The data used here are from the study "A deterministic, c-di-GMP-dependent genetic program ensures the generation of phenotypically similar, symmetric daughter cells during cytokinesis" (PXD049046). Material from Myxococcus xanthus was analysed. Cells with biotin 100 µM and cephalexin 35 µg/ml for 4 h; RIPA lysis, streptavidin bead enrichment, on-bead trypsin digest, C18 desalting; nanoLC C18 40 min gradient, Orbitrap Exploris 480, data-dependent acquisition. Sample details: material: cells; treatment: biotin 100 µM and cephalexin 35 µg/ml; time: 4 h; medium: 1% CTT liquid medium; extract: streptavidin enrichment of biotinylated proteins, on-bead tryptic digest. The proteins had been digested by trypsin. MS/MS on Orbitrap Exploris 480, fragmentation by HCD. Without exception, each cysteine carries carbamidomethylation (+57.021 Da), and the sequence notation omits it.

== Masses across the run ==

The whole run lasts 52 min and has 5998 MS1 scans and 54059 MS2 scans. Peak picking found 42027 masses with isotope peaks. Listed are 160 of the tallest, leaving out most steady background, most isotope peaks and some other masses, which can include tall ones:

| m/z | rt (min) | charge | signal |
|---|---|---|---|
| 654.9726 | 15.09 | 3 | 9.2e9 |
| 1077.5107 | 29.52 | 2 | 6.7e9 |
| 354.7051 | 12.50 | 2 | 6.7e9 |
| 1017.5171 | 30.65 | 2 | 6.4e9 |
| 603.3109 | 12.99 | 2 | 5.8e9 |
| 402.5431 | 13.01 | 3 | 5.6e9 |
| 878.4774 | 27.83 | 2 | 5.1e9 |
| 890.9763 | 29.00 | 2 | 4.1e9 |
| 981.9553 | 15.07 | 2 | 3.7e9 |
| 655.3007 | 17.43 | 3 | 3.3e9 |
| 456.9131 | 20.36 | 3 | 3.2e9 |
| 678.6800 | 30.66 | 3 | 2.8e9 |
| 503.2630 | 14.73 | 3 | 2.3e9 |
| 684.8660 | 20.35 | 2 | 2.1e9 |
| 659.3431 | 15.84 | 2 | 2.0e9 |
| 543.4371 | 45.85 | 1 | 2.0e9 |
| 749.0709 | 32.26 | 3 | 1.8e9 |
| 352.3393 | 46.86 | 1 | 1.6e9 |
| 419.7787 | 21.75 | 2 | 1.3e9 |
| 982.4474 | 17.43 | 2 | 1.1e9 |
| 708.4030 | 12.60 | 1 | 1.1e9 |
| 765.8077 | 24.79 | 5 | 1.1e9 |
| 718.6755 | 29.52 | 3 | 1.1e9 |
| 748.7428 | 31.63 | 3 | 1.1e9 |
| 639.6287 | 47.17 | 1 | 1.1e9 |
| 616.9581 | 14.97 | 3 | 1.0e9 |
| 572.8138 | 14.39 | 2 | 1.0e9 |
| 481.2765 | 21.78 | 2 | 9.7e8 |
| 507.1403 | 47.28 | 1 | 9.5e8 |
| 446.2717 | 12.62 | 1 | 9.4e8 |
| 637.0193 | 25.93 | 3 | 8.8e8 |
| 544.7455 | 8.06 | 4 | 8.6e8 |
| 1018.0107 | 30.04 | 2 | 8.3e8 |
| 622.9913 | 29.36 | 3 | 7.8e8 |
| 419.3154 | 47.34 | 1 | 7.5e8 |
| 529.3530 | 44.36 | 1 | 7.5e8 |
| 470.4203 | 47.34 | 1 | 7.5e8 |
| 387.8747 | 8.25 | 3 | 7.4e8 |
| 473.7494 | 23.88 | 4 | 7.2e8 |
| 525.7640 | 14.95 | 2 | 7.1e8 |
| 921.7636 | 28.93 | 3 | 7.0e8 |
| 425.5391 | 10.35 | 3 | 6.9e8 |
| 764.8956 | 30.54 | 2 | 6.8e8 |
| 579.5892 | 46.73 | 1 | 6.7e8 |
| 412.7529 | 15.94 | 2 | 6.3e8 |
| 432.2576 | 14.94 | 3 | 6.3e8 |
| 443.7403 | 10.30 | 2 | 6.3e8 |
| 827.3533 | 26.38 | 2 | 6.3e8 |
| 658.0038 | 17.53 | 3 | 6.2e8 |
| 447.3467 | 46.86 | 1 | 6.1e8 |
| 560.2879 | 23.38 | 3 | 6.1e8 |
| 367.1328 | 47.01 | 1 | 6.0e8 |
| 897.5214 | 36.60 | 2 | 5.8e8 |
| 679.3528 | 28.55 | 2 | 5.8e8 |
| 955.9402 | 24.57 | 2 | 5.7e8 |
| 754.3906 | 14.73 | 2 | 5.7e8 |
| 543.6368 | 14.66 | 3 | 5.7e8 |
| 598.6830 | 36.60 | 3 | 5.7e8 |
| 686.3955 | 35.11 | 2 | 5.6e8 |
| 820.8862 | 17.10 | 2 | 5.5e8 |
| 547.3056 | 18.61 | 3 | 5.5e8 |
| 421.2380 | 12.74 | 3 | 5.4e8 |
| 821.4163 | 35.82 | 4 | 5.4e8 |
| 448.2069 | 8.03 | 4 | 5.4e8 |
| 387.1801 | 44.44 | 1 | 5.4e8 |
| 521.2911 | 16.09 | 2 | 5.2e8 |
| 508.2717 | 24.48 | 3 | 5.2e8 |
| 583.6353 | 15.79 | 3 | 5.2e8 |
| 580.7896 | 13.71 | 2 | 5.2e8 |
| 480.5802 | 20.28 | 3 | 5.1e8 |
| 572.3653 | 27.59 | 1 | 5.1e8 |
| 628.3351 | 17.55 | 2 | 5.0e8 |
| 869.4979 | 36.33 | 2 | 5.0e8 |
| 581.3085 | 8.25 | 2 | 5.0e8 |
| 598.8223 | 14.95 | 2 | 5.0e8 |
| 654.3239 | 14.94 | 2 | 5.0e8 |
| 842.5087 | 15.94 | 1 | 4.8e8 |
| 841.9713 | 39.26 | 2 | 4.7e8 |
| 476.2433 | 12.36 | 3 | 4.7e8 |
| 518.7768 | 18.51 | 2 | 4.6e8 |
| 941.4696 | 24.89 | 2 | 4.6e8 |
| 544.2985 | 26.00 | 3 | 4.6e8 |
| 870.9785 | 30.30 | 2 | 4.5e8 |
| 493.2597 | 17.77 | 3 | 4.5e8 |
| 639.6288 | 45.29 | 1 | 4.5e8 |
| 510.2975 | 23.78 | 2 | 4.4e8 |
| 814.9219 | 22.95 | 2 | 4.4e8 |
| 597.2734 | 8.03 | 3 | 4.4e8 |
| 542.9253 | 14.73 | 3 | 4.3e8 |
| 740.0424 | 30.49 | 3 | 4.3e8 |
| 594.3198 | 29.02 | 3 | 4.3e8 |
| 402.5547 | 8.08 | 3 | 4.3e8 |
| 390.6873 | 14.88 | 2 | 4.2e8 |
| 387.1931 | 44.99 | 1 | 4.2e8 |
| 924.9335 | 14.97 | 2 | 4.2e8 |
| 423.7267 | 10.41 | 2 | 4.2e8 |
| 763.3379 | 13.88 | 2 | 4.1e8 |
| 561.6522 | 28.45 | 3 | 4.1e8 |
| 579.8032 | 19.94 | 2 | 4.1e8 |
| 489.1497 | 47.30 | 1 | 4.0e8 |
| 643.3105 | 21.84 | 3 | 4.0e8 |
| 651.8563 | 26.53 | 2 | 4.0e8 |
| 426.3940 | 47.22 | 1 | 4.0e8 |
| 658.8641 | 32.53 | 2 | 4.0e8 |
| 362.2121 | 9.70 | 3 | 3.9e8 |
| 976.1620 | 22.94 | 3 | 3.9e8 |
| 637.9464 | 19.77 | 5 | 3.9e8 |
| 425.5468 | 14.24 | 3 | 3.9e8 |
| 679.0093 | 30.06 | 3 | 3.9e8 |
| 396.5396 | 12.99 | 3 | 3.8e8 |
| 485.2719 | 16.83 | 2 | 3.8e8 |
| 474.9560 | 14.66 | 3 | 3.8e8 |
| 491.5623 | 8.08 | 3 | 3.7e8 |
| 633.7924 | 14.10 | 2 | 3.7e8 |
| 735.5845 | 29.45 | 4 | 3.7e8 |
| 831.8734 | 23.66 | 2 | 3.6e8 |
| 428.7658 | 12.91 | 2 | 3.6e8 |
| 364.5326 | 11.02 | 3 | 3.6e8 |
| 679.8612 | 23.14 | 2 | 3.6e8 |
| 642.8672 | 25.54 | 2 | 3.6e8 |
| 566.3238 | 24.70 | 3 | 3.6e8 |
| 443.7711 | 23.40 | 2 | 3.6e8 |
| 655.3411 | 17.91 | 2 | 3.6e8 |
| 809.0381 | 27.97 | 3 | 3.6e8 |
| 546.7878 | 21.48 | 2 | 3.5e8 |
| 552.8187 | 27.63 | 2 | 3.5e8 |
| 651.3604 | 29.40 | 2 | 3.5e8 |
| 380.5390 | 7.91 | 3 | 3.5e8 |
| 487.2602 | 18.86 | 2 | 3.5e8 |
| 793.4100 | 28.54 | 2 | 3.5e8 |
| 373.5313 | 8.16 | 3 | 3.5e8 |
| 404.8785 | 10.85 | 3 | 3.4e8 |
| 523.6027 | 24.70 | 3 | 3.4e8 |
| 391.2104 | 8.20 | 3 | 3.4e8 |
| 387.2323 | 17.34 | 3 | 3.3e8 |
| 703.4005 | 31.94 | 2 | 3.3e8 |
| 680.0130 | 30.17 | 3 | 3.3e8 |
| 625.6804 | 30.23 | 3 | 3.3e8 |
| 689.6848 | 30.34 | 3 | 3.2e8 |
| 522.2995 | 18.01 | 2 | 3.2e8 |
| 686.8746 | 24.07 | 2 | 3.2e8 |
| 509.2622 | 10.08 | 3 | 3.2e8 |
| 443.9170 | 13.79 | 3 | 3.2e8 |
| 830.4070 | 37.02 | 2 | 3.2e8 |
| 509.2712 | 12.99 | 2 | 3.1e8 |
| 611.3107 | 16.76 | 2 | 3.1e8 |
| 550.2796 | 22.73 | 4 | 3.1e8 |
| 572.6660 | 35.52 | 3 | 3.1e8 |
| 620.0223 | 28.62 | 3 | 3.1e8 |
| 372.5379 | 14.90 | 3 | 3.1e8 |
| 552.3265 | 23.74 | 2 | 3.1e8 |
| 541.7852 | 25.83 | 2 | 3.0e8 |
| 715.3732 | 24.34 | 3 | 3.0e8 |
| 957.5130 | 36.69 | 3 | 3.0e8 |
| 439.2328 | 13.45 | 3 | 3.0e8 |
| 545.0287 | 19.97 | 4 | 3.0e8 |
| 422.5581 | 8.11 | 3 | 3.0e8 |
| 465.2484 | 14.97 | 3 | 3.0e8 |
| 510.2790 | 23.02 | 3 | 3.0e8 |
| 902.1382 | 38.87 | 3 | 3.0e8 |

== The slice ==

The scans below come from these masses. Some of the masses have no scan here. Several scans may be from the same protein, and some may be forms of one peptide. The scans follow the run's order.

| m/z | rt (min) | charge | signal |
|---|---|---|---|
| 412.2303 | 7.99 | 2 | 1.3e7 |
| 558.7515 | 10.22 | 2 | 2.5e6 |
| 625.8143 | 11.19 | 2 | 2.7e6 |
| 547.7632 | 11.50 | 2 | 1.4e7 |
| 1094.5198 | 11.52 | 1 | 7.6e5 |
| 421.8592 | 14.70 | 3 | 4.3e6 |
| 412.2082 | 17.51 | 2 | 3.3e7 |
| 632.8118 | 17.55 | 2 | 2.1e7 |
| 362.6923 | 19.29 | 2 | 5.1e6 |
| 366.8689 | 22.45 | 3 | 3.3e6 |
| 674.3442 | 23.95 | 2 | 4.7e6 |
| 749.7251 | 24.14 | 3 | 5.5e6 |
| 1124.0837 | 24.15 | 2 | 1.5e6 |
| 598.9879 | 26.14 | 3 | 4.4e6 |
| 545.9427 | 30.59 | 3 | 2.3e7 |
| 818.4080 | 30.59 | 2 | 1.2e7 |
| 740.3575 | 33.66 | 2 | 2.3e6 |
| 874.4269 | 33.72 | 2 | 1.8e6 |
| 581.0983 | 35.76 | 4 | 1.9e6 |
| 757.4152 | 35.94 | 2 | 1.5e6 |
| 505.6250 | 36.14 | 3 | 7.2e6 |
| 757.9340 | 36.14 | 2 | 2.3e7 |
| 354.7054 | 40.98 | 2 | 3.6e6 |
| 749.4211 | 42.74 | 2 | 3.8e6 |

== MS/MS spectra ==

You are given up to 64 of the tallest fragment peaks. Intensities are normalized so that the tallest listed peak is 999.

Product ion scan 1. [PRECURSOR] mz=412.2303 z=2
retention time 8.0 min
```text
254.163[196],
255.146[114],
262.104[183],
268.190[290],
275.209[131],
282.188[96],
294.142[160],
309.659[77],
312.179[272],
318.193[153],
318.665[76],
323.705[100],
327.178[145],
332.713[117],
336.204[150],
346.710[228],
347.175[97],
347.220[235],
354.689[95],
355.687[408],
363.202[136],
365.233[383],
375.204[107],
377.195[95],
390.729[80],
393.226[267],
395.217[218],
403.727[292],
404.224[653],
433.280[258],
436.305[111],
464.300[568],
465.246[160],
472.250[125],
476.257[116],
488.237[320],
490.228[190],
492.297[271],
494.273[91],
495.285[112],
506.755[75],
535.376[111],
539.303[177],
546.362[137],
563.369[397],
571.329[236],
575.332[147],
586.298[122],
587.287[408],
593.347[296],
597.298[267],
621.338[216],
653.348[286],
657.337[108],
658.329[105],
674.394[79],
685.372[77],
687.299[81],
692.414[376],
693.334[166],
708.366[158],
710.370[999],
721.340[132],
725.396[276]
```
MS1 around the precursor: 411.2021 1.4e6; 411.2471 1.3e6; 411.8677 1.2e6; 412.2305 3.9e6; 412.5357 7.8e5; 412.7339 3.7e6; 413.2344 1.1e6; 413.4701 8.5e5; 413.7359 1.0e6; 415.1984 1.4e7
Sequence: IGNQVHR
Chance of being right: 85%
Protein: NADH-quinone oxidoreductase subunit B (nuoB, Q1D8S3)
Assigned peaks: [(312.179, "y2"), (318.665, "y5-NH3 2+"), (327.178, "y5 2+"), (347.175, "y6-NH3 2+"), (355.687, "y6 2+"), (494.273, "b5-H2O"), (539.303, "y4"), (653.348, "y5"), (693.334, "y6-NH3"), (710.370, "y6")]

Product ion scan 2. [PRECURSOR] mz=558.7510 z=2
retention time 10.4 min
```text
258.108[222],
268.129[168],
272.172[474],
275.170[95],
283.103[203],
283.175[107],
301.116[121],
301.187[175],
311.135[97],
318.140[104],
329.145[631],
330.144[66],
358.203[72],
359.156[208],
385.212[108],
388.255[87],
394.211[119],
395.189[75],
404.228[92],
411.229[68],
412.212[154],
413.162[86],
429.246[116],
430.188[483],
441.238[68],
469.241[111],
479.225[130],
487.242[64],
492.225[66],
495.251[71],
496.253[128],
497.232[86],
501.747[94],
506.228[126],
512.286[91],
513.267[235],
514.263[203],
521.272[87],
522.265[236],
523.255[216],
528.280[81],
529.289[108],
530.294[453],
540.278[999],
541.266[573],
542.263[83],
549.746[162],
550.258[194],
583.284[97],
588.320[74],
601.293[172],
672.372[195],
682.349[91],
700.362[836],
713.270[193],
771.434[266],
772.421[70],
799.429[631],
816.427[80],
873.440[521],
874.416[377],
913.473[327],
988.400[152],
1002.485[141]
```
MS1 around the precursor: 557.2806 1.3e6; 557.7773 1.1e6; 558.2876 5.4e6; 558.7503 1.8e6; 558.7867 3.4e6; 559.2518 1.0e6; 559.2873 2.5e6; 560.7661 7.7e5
Sequence: KGAFPDEEHS
Chance of being right: 25%
Protein: 3-methyl-2-oxobutanoate hydroxymethyltransferase (panB, Q1DAN9), if the peptide is right
Assigned peaks: [(404.228, "b4"), (497.232, "b9-H2O 2+"), (506.228, "b9 2+"), (549.746, "parent-H2O 2+"), (713.270, "y6"), (988.400, "y9")]

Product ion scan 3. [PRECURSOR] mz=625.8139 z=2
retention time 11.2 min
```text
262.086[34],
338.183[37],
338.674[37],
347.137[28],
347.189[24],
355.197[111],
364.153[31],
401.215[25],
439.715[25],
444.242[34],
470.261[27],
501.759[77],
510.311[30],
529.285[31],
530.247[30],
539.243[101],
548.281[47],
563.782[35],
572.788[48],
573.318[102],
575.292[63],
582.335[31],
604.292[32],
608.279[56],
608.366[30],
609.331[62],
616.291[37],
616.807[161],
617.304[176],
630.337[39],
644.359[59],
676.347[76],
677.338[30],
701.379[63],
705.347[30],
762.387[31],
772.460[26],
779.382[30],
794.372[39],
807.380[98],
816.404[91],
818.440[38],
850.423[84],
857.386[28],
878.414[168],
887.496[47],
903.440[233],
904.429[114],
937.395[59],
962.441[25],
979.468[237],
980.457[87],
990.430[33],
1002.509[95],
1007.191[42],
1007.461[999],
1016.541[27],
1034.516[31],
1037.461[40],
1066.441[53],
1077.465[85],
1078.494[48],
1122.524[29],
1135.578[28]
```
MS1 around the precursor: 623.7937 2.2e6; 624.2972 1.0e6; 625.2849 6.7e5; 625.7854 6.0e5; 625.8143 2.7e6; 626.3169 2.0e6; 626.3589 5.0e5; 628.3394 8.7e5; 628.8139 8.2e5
Sequence: RVYEQMAEPK
Chance of being right: 99%
Protein: NADH-quinone oxidoreductase subunit B (nuoB, Q1D8S3)
Assigned peaks: [(338.674, "b5 2+"), (355.197, "y3-H2O"), (439.715, "b7 2+"), (444.242, "y4"), (539.243, "y9-NH3 2+"), (548.281, "b4"), (575.292, "y5"), (616.807, "parent-H2O 2+"), (617.304, "parent-NH3 2+"), (676.347, "b5"), (779.382, "a6"), (807.380, "b6"), (850.423, "a7"), (878.414, "b7"), (979.468, "a8"), (990.430, "b8-NH3"), (1007.461, "b8")]

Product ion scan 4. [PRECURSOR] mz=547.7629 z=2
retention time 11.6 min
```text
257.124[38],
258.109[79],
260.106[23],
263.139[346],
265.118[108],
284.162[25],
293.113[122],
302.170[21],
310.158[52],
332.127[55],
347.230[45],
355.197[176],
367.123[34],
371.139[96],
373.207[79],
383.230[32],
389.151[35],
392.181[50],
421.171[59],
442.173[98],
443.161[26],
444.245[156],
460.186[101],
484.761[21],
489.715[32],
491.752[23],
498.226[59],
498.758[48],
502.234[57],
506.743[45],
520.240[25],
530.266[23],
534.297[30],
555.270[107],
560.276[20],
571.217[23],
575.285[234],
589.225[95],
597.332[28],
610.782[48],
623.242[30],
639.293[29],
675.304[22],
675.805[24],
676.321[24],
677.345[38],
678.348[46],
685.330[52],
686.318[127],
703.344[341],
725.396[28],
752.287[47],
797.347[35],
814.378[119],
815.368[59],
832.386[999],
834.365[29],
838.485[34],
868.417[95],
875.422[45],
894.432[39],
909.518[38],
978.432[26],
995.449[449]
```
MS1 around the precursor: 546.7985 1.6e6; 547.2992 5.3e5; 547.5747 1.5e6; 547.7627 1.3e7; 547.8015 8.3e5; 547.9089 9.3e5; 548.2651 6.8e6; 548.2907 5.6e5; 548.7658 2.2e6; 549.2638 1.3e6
Relative to scan 3, this peptide measures about 156.10 Da lighter. Recurring here: scan 3's y4 and y5. Shifted by that mass: scan 3's b4 to 392.181 (b3 here), b5 to 520.240 (b4 here).
Sequence: VYEQMAEPK
Chance of being right: 99%
Protein: NADH-quinone oxidoreductase subunit B (nuoB, Q1D8S3)
Assigned peaks: [(258.109, "int(EQ)"), (260.106, "int(QM)"), (263.139, "b2"), (265.118, "int(YE-CO)"), (293.113, "int(YE)"), (332.127, "int(MAE)"), (355.197, "y3-H2O"), (371.139, "int(EQM-H2O)"), (373.207, "y3"), (389.151, "int(EQM)"), (392.181, "b3"), (421.171, "int(YEQ)"), (444.245, "y4"), (460.186, "int(EQMA)"), (489.715, "y8-NH3 2+"), (498.226, "y8 2+"), (502.234, "b4-H2O"), (520.240, "b4"), (575.285, "y5"), (685.330, "y6-H2O"), (686.318, "y6-NH3"), (703.344, "y6"), (814.378, "y7-H2O"), (832.386, "y7"), (995.449, "y8")]
Likely interfering peptide: NAAIQHIEAK, charge 2, m/z 547.80; its peaks: b3 257.124, y5 597.332, y6 725.396, y8 909.518

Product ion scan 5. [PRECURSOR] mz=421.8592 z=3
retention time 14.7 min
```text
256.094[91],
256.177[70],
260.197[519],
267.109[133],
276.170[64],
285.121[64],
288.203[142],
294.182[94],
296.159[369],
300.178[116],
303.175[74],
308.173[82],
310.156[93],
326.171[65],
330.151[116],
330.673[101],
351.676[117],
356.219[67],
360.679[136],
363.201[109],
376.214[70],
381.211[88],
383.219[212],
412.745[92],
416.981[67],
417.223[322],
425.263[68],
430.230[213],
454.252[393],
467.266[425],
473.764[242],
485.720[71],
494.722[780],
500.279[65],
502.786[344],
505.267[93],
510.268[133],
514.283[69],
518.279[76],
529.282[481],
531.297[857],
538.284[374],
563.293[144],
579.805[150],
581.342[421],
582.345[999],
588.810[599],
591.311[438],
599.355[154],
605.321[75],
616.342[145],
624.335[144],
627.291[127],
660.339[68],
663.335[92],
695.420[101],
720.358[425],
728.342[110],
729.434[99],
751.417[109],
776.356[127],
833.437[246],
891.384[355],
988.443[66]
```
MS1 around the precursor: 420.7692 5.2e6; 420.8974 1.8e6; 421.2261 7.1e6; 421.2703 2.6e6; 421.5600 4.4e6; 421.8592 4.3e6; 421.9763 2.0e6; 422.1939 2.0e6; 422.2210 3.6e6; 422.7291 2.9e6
Sequence: GAFPDEEHSFK
Chance of being right: 90%
Protein: 3-methyl-2-oxobutanoate hydroxymethyltransferase (panB, Q1DAN9)
Assigned peaks: [(276.170, "y2-H2O"), (294.182, "y2"), (330.151, "y8 3+"), (363.201, "y3-H2O"), (381.211, "y3"), (485.720, "y8-H2O 2+"), (494.722, "y8 2+"), (518.279, "y4"), (776.356, "y6"), (891.384, "y7"), (988.443, "y8")]

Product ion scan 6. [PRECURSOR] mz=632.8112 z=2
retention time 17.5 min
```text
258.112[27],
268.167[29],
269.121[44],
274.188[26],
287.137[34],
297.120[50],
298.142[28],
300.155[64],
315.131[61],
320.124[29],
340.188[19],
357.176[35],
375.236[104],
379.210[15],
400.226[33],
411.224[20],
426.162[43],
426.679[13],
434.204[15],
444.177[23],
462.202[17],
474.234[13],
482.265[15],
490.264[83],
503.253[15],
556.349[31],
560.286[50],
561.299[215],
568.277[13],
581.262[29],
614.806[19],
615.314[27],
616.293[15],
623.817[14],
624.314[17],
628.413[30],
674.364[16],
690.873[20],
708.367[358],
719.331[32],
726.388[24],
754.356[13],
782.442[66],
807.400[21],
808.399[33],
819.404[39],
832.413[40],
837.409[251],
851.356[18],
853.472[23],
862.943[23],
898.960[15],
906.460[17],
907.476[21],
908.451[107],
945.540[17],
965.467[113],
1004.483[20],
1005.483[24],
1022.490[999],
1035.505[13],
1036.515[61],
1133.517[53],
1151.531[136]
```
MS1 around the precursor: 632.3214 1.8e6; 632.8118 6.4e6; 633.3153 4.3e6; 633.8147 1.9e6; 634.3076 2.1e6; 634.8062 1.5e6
Sequence: LEGGAEFADTVR
Chance of being right: 99%
Protein: 3-methyl-2-oxobutanoate hydroxymethyltransferase (panB, Q1DAN9)
Assigned peaks: [(274.188, "y2"), (300.155, "b3"), (315.131, "int(EGGA)"), (357.176, "b4"), (375.236, "y3"), (474.234, "y9-H2O 2+"), (490.264, "y4"), (561.299, "y5"), (708.367, "y6"), (819.404, "y7-H2O"), (837.409, "y7"), (908.451, "y8"), (965.467, "y9"), (1004.483, "y10-H2O"), (1005.483, "y10-H2O 13C"), (1022.490, "y10"), (1133.517, "y11-H2O"), (1151.531, "y11")]

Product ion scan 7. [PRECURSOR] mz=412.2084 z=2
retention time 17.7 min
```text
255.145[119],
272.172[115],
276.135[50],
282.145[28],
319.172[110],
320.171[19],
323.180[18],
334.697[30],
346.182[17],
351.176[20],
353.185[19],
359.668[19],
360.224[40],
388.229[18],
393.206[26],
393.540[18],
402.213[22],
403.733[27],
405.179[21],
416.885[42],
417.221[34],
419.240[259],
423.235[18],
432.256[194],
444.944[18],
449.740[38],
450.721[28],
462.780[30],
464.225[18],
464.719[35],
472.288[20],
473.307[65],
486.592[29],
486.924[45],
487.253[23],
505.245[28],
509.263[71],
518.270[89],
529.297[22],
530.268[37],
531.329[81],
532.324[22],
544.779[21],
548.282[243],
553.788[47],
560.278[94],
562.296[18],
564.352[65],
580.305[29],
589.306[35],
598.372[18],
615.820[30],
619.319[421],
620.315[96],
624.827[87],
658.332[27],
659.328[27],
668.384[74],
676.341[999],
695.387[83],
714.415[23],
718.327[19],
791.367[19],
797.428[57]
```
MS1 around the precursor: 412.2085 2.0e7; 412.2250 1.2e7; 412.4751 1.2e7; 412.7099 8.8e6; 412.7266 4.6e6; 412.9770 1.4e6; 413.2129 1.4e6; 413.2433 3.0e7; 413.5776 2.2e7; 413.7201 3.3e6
Sequence: FGAEFPR
Chance of being right: 99%
Protein: NADH-quinone oxidoreductase subunit B (nuoB, Q1D8S3)
Assigned peaks: [(255.145, "y2-NH3"), (272.172, "y2"), (276.135, "b3"), (402.213, "y3-NH3"), (405.179, "b4"), (419.240, "y3"), (530.268, "y4-H2O"), (548.282, "y4"), (619.319, "y5"), (658.332, "y6-H2O"), (676.341, "y6")]
Likely interfering peptide: GLQVAAAHTEHVLGSR, charge 4, m/z 412.22; its peaks: y3 319.172, y4 432.256, y6 668.384, y7 797.428

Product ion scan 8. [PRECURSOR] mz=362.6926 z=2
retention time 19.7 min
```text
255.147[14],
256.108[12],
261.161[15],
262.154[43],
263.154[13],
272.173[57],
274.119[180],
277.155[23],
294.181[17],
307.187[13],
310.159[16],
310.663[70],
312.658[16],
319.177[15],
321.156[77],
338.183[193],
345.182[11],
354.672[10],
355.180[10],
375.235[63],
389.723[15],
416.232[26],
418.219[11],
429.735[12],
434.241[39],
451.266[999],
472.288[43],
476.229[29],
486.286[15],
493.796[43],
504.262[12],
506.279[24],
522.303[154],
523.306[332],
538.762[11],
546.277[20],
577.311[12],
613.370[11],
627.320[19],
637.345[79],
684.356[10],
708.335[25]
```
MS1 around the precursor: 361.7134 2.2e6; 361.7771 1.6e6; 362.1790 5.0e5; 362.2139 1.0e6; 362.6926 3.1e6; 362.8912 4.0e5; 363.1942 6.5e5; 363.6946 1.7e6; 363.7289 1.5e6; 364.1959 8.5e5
Sequence: none found

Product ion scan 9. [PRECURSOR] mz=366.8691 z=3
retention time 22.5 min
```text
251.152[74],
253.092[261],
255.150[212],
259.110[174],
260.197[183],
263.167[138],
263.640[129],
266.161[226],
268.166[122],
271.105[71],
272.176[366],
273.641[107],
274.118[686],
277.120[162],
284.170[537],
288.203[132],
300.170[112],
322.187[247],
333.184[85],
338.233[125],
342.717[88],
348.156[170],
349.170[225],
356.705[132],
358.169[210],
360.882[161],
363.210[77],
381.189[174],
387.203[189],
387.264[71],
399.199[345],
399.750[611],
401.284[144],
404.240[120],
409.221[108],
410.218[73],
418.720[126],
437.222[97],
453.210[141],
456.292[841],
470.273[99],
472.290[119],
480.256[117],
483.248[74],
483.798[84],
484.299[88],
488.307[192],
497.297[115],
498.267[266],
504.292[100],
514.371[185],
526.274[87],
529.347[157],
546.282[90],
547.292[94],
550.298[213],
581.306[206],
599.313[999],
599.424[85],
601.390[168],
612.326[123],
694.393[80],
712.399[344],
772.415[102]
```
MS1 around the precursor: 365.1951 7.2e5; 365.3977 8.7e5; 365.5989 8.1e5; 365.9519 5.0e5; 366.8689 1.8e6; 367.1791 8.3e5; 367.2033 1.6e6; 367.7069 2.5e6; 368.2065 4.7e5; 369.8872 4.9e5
Sequence: SWLLTVDHK
Chance of being right: 99%
Protein: Cytochrome c oxidase subunit 1 (BHS09_30455, A0AAE6KV75)
Assigned peaks: [(266.161, "y2-H2O"), (274.118, "b2"), (284.170, "y2"), (356.705, "y6 2+"), (381.189, "y3-H2O"), (387.203, "b3"), (399.199, "y3"), (404.240, "y7-H2O 2+"), (453.210, "int(TVDH)"), (480.256, "y4-H2O"), (498.267, "y4"), (581.306, "y5-H2O"), (599.313, "y5"), (694.393, "y6-H2O"), (712.399, "y6")]

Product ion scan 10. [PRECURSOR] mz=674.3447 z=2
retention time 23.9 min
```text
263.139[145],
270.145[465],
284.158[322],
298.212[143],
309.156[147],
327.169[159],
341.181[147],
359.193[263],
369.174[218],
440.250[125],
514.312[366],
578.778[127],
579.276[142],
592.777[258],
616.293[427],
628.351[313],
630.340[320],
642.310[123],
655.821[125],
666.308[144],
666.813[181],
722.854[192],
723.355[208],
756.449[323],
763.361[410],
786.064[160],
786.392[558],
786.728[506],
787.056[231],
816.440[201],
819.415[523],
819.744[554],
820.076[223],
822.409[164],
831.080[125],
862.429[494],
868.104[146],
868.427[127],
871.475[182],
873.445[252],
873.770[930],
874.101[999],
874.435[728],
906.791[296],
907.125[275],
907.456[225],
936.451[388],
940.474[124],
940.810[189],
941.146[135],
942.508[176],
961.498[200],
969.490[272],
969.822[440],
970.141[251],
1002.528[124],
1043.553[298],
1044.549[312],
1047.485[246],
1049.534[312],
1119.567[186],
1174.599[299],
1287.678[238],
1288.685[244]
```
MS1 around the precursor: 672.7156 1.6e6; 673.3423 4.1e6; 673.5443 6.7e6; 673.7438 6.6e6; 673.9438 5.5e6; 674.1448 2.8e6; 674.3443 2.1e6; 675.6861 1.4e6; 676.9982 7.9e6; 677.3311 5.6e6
Sequence: DIGTVVFPDADAK
Chance of being right: 90%
Protein: Cytidylate kinase (cmk, Q1D557)
Assigned peaks: [(369.174, "b4-H2O"), (616.293, "y6"), (763.361, "y7"), (862.429, "y8"), (961.498, "y9"), (1119.567, "y11")]
Likely interfering peptide: LAILNANYVAER, charge 2, m/z 673.88; its peaks: b3 298.212, y7 822.409, y8 936.451, y9 1049.534

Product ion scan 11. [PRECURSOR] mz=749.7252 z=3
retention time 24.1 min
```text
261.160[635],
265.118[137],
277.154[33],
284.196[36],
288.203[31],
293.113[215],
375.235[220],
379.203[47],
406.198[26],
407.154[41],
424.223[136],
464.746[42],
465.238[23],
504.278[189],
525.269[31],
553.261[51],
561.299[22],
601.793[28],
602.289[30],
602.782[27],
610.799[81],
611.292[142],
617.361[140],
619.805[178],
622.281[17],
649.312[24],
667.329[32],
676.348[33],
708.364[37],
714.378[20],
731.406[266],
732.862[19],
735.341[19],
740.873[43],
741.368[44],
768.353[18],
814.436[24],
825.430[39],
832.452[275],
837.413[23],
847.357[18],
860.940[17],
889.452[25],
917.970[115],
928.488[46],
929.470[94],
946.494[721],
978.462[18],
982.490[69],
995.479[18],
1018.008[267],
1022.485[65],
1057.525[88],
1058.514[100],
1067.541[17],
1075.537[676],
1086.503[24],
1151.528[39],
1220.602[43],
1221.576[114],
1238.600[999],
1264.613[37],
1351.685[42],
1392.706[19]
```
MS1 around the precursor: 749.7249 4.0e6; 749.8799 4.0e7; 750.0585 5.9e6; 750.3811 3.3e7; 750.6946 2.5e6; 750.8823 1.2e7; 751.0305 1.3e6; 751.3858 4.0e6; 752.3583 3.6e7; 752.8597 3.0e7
Relative to scan 6, the neutral mass is about 982.55 Da heavier. Shared peaks include that scan's y3, y5, y6, y7, y10 and y11.
Sequence: LVAEGGAGSIKLEGGAEFADTVR
Chance of being right: 90%
Protein: 3-methyl-2-oxobutanoate hydroxymethyltransferase (panB, Q1DAN9)
Assigned peaks: [(284.196, "b3"), (375.235, "y3"), (561.299, "y5"), (708.364, "y6"), (825.430, "y16 2+"), (837.413, "y7"), (860.940, "y17 2+"), (889.452, "y18 2+"), (917.970, "y19 2+"), (982.490, "y20 2+"), (1018.008, "y21 2+"), (1022.485, "y10"), (1067.541, "y22 2+"), (1151.528, "y11"), (1264.613, "y12"), (1392.706, "y13")]
Likely interfering peptide: FLYENTNLESIR, charge 2, m/z 749.88; its peaks: b2 261.160, y2 288.203, b3 424.223, y4 504.278, b4 553.261, y5 617.361, y6 731.406, b6 768.353, y7 832.452, y8 946.494, b8 995.479, y9 1075.537, y10 1238.600, y11 1351.685

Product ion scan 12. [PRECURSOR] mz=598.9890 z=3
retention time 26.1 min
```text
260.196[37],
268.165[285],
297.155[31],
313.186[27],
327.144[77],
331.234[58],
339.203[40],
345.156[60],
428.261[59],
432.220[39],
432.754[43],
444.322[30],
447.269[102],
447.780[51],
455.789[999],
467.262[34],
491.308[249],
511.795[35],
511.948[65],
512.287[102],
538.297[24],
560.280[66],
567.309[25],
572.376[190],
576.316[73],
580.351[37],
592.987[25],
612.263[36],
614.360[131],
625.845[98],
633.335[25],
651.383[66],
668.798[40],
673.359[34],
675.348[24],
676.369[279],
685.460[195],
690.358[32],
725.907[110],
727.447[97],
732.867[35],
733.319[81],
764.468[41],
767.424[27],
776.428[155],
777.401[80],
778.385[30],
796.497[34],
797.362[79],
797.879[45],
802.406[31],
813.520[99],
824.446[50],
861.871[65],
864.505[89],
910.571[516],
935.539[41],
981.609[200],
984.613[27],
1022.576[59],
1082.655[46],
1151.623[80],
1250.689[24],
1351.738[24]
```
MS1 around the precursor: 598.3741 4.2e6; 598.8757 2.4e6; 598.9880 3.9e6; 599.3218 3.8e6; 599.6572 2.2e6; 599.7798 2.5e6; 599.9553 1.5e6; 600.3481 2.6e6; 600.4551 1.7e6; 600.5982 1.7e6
Sequence: GWTVTVESAHLSVGPVR
Chance of being right: 99%
Protein: Lipoprotein (HNV28_26995, A0A7Y4IME5)
Assigned peaks: [(327.144, "b3-H2O"), (345.156, "b3"), (428.261, "y4"), (432.754, "y8 2+"), (511.795, "y10 2+"), (567.309, "y11-H2O 2+"), (576.316, "y11 2+"), (592.987, "parent-H2O 3+"), (614.360, "y6"), (625.845, "y12 2+"), (675.348, "b13-H2O 2+"), (676.369, "y13 2+"), (725.907, "y14 2+"), (727.447, "y7"), (767.424, "y15-H2O 2+"), (776.428, "y15 2+"), (864.505, "y8"), (935.539, "y9"), (1022.576, "y10"), (1151.623, "y11"), (1250.689, "y12"), (1351.738, "y13")]
Likely interfering peptide: LTAPQLGAIAIK, charge 2, m/z 598.37; its peaks: y2 260.196, y3 331.234, y6 572.376, y7 685.460, y8 813.520, y9 910.571, y10 981.609, y11 1082.655

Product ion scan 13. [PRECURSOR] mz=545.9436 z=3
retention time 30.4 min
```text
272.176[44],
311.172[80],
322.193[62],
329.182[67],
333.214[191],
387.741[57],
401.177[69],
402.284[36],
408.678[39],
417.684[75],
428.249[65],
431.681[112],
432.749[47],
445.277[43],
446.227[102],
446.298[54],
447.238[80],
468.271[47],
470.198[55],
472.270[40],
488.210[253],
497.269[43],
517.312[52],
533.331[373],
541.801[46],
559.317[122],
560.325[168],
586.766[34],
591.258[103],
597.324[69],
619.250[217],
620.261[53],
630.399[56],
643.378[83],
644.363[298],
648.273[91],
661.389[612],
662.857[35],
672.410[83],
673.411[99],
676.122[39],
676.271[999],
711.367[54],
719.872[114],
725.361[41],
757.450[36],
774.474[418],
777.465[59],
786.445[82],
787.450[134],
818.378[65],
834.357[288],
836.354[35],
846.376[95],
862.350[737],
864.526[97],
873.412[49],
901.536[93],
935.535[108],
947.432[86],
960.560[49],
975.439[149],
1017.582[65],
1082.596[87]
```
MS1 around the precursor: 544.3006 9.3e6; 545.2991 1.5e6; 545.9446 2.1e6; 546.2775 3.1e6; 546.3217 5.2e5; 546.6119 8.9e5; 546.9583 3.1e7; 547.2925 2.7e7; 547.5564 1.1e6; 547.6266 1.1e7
Sequence: RDESMGWLQSIVSK
Chance of being right: 99%
Protein: NADH-quinone oxidoreductase subunit B (nuoB, Q1D8S3)
Assigned peaks: [(311.172, "int(LQS-H2O)"), (322.193, "y6-H2O 2+"), (329.182, "int(LQS)"), (333.214, "y3"), (387.741, "y7 2+"), (401.177, "b3"), (428.249, "int(QSIV)"), (431.681, "b7 2+"), (446.298, "y4"), (470.198, "b4-H2O"), (472.270, "y8-NH3 2+"), (488.210, "b4"), (533.331, "y5"), (586.766, "b10-H2O 2+"), (591.258, "a5"), (619.250, "b5"), (643.378, "y6-H2O"), (644.363, "y6-NH3"), (648.273, "a6"), (661.389, "y6"), (676.271, "b6"), (757.450, "y7-NH3"), (774.474, "y7"), (834.357, "a7"), (862.350, "b7"), (960.560, "y8"), (975.439, "b8"), (1017.582, "y9")]

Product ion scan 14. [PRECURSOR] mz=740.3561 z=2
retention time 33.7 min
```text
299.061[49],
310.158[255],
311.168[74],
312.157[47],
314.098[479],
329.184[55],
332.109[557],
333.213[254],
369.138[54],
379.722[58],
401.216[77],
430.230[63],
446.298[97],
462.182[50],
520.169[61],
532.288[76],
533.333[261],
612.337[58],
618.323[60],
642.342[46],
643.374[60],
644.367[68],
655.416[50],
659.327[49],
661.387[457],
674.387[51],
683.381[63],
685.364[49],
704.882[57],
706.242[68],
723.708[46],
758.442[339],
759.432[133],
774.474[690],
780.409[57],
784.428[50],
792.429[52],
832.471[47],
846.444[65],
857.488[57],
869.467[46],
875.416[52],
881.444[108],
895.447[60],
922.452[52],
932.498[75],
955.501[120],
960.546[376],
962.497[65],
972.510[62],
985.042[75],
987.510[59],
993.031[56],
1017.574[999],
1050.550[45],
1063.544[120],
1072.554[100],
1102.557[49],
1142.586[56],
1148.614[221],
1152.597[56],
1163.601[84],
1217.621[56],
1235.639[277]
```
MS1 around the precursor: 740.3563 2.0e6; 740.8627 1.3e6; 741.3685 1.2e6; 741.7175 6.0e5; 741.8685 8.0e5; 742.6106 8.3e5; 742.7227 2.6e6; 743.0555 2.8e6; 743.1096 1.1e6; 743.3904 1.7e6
Compared with scan 13, the neutral mass is about 156.11 Da lighter. Recurring here: scan 13's y3, y4, y5, y6, y7, y8 and y9. Shifted by that mass: scan 13's b6 to 520.169 (b5 here), b7 to 706.242 (b6 here).
Sequence: DESMGWLQSIVSK
Chance of being right: 90%
Protein: NADH-quinone oxidoreductase subunit B (nuoB, Q1D8S3)
Assigned peaks: [(314.098, "b3-H2O"), (329.184, "int(LQS)"), (332.109, "b3"), (333.213, "y3"), (446.298, "y4"), (462.182, "int(SMGW)"), (520.169, "b5"), (533.333, "y5"), (618.323, "y11 2+"), (643.374, "y6-H2O"), (644.367, "y6-NH3"), (661.387, "y6"), (706.242, "b6"), (774.474, "y7"), (960.546, "y8"), (1017.574, "y9"), (1148.614, "y10"), (1217.621, "y11-H2O"), (1235.639, "y11")]

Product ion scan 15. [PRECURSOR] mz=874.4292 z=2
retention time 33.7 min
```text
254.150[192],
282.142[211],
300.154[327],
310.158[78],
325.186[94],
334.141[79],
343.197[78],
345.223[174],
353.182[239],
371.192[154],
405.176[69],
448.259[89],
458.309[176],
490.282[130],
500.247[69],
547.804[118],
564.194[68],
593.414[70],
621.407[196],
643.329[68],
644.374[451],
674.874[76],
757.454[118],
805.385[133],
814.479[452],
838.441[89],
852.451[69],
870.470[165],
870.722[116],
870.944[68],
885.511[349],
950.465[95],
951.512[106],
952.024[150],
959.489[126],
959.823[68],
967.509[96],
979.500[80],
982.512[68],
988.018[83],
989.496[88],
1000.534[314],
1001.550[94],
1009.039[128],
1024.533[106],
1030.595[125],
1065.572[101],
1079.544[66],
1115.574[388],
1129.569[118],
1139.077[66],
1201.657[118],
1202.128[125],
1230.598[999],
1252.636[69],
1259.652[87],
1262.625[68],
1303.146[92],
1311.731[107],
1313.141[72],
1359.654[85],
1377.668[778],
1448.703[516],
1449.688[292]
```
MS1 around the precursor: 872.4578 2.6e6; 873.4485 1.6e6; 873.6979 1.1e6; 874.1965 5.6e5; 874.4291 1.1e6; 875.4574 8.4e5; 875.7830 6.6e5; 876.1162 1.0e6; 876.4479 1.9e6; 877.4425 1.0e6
Sequence: EGIAFDDDAGLGELLGR
Chance of being right: 99%
Protein: Cytidylate kinase (cmk, Q1D557)
Assigned peaks: [(282.142, "b3-H2O"), (300.154, "b3"), (334.141, "int(AFD)"), (343.197, "a4"), (345.223, "y3"), (353.182, "b4-H2O"), (371.192, "b4"), (458.309, "y4"), (500.247, "b5-H2O"), (644.374, "y6"), (757.454, "y7"), (814.479, "y8"), (885.511, "y9"), (1000.534, "y10"), (1115.574, "y11"), (1230.598, "y12"), (1359.654, "y13-H2O"), (1377.668, "y13"), (1448.703, "y14")]

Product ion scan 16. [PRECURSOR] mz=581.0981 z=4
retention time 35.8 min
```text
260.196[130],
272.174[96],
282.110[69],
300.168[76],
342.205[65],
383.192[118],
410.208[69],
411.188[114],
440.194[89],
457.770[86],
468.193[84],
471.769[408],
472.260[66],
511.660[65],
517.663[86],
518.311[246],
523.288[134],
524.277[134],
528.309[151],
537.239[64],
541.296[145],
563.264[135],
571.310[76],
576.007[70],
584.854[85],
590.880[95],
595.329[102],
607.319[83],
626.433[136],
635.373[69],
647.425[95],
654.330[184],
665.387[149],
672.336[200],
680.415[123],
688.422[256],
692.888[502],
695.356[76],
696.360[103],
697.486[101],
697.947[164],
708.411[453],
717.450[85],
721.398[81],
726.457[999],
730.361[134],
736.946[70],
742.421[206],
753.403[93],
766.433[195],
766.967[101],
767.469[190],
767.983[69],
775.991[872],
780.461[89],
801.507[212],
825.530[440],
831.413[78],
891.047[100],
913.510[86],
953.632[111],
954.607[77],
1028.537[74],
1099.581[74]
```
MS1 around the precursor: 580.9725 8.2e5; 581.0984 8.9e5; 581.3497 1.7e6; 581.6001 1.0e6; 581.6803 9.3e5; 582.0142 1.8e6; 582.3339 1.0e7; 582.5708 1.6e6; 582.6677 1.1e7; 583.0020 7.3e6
Sequence: QADLLMVVGTINLKQAPILKR
Chance of being right: 99%
Protein: NADH-quinone oxidoreductase subunit B (nuoB, Q1D8S3)
Assigned peaks: [(342.205, "int(DLL)"), (410.208, "b4-H2O"), (411.188, "b4-NH3"), (517.663, "y14 3+"), (523.288, "b5-H2O"), (524.277, "b5-NH3"), (541.296, "b5"), (590.880, "y10 2+"), (626.433, "y5"), (647.425, "y11 2+"), (654.330, "b6-H2O"), (672.336, "b6"), (697.947, "y12 2+"), (717.450, "y13-H2O 2+"), (726.457, "y13 2+"), (753.403, "b7-H2O"), (775.991, "y14 2+"), (825.530, "y7"), (891.047, "y16 2+"), (953.632, "y8"), (1028.537, "b10")]

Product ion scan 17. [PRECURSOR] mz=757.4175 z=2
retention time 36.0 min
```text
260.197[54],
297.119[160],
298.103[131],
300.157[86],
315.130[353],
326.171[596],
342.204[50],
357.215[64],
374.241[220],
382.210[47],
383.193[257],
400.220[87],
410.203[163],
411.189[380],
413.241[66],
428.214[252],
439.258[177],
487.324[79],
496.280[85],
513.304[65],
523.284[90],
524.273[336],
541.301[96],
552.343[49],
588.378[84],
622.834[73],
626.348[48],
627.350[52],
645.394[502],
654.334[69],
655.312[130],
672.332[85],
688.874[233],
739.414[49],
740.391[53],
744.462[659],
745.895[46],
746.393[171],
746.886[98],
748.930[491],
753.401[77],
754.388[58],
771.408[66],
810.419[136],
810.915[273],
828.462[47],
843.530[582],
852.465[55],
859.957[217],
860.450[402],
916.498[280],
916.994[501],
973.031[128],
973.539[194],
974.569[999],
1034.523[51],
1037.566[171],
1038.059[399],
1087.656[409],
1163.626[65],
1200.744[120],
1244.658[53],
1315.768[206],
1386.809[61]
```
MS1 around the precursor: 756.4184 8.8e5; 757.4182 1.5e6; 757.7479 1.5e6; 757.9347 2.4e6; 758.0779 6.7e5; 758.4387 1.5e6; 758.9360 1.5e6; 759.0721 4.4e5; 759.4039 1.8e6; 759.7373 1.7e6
Sequence: (-17.03)-QADLLM(+15.99)VVGTINLK
Chance of being right: 99%
Protein: NADH-quinone oxidoreductase subunit B (nuoB, Q1D8S3)
Assigned peaks: [(260.197, "y2"), (298.103, "b3"), (300.157, "int(ADL)"), (342.204, "int(DLL)"), (357.215, "y3-NH3"), (374.241, "y3"), (383.193, "a4"), (411.189, "b4"), (413.241, "int(ADLL)"), (487.324, "y4"), (496.280, "a5"), (524.273, "b5"), (588.378, "y5"), (645.394, "y6"), (744.462, "y7"), (843.530, "y8"), (973.539, "y9-NH3")]

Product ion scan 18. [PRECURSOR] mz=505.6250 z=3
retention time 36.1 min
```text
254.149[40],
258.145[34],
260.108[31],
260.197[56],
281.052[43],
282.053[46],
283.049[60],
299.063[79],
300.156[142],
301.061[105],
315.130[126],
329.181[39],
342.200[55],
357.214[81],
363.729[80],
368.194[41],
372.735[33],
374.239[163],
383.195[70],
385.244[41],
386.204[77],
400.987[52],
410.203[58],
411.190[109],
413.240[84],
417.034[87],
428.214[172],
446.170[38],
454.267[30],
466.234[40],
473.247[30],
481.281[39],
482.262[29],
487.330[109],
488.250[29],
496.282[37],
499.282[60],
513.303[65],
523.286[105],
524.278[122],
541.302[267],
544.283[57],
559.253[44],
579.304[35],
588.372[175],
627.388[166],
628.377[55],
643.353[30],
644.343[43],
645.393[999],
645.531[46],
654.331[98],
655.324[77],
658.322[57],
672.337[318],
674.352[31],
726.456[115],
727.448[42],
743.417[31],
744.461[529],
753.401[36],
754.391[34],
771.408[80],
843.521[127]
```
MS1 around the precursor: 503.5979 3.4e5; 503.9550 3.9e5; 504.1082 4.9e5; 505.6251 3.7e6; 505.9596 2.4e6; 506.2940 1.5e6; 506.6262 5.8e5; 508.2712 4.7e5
Relative to scan 16, the neutral mass is about 806.51 Da lighter. The peaks in common include that scan's b5 and b6. Moved by the same mass, divided by the ion's charge: scan 16's y14 2+ to 372.735 (y7 2+ here).
Sequence: QADLLMVVGTINLK
Chance of being right: 99%
Protein: NADH-quinone oxidoreductase subunit B (nuoB, Q1D8S3)
Assigned peaks: [(258.145, "int(VGT)"), (260.197, "y2"), (300.156, "int(ADL)"), (315.130, "b3"), (329.181, "int(TIN)"), (342.200, "int(DLL)"), (357.214, "y3-NH3"), (363.729, "y7-H2O 2+"), (372.735, "y7 2+"), (374.239, "y3"), (386.204, "int(GTIN)"), (410.203, "b4-H2O"), (411.190, "b4-NH3"), (413.240, "int(ADLL)"), (428.214, "b4"), (473.247, "int(DLLM)"), (513.303, "a5"), (523.286, "b5-H2O"), (541.302, "b5"), (588.372, "y5"), (627.388, "y6-H2O"), (644.343, "a6"), (645.393, "y6"), (654.331, "b6-H2O"), (672.337, "b6"), (726.456, "y7-H2O"), (743.417, "a7"), (744.461, "y7"), (753.401, "b7-H2O"), (771.408, "b7")]

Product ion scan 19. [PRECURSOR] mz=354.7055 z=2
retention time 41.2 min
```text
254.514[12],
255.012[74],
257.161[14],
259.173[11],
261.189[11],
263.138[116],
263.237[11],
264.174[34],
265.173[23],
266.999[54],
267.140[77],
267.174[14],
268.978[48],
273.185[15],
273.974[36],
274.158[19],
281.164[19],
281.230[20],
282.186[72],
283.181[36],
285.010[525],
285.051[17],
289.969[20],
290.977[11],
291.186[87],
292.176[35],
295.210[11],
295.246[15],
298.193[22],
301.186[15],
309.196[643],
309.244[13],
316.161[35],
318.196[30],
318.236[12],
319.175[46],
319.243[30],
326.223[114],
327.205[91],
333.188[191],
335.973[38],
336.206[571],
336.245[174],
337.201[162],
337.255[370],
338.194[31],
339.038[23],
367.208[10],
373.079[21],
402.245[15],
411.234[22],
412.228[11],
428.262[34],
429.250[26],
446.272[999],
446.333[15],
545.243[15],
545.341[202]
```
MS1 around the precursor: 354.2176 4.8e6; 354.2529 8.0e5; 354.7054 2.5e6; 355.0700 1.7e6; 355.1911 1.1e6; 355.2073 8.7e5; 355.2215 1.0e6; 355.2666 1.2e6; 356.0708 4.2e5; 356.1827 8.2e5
Sequence: no peptide assigned

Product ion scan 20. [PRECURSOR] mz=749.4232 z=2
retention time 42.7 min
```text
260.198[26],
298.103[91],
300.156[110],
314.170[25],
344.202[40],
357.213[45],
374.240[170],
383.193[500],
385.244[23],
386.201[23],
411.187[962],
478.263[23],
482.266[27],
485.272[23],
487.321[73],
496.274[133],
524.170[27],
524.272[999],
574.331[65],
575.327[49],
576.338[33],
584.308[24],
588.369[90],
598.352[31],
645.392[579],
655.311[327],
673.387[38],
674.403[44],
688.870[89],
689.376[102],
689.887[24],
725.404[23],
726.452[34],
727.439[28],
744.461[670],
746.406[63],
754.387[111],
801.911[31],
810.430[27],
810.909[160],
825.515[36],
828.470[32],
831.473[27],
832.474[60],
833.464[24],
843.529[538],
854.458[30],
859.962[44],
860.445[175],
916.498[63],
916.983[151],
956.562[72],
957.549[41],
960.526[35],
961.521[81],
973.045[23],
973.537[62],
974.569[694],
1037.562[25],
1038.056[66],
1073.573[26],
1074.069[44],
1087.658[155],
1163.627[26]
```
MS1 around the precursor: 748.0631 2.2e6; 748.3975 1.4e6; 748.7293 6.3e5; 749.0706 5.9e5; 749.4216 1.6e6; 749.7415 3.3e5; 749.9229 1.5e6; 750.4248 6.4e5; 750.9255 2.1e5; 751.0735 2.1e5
Against scan 17, this peptide measures about 15.99 Da lighter. Shared peaks include that scan's b5, y2, y3, y4, y5, y6, y7 and y8.
Sequence: (-17.03)-QADLLMVVGTINLK
Chance of being right: 99%
Protein: NADH-quinone oxidoreductase subunit B (nuoB, Q1D8S3)
Assigned peaks: [(260.198, "y2"), (298.103, "b3"), (300.156, "int(ADL)"), (344.202, "int(LMV)"), (357.213, "y3-NH3"), (374.240, "y3"), (383.193, "a4"), (386.201, "int(GTIN)"), (411.187, "b4"), (487.321, "y4"), (496.274, "a5"), (524.272, "b5"), (588.369, "y5"), (645.392, "y6"), (655.311, "b6"), (726.452, "y7-H2O"), (727.439, "y7-NH3"), (744.461, "y7"), (754.387, "b7"), (825.515, "y8-H2O"), (843.529, "y8"), (956.562, "y9-H2O"), (957.549, "y9-NH3"), (974.569, "y9"), (1087.658, "y10")]

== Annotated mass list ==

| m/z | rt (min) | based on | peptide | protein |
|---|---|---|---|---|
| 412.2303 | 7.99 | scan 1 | IGNQVHR | nuoB |
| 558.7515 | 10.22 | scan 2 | KGAFPDEEHS (only a guess) | panB, if the peptide is right |
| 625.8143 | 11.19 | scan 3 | RVYEQMAEPK | nuoB |
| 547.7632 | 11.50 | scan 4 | VYEQMAEPK | nuoB |
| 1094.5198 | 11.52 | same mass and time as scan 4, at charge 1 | VYEQMAEPK | nuoB |
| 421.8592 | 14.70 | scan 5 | GAFPDEEHSFK | panB |
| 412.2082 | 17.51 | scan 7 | FGAEFPR | nuoB |
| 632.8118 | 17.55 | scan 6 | LEGGAEFADTVR | panB |
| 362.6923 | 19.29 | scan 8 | unlabelled | - |
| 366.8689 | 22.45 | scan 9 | SWLLTVDHK | Cytochrome c oxidase subunit 1 (A0AAE6KV75) |
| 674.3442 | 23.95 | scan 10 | DIGTVVFPDADAK | cmk |
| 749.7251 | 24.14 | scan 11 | LVAEGGAGSIKLEGGAEFADTVR | panB |
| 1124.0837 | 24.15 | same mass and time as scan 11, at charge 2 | LVAEGGAGSIKLEGGAEFADTVR | panB |
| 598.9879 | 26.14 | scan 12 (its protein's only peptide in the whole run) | GWTVTVESAHLSVGPVR | Lipoprotein (A0A7Y4IME5) (rests on one peptide) |
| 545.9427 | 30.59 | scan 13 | RDESMGWLQSIVSK | nuoB |
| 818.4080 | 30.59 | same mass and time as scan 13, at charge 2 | RDESMGWLQSIVSK | nuoB |
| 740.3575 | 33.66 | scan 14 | DESMGWLQSIVSK | nuoB |
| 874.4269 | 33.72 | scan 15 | EGIAFDDDAGLGELLGR | cmk |
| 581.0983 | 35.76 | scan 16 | QADLLMVVGTINLKQAPILKR | nuoB |
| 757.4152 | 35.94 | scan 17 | (-17.03)-QADLLM(+15.99)VVGTINLK | nuoB |
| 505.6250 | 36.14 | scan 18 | QADLLMVVGTINLK | nuoB |
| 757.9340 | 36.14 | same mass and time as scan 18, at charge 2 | QADLLMVVGTINLK | nuoB |
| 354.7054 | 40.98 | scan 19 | unlabelled | - |
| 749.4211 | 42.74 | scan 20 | (-17.03)-QADLLMVVGTINLK | nuoB |

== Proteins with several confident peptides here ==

- Scans 1, 3, 4, 7, 13, 14, 16, 17, 18 and 20: 8 peptides of NADH-quinone oxidoreductase subunit B (nuoB, Q1D8S3). These scans cover residues 14-27, 64-70, 75-104 and 159-165 of its 187 residues.
- Scans 5, 6 and 11: 3 peptides of 3-methyl-2-oxobutanoate hydroxymethyltransferase (panB, Q1DAN9). These scans cover residues 105-127 and 257-267 of its 305 residues. Scan 2 may belong here too.
- Scans 10 and 15: 2 peptides of Cytidylate kinase (cmk, Q1D557). These scans cover residues 50-66 and 134-146 of its 230 residues.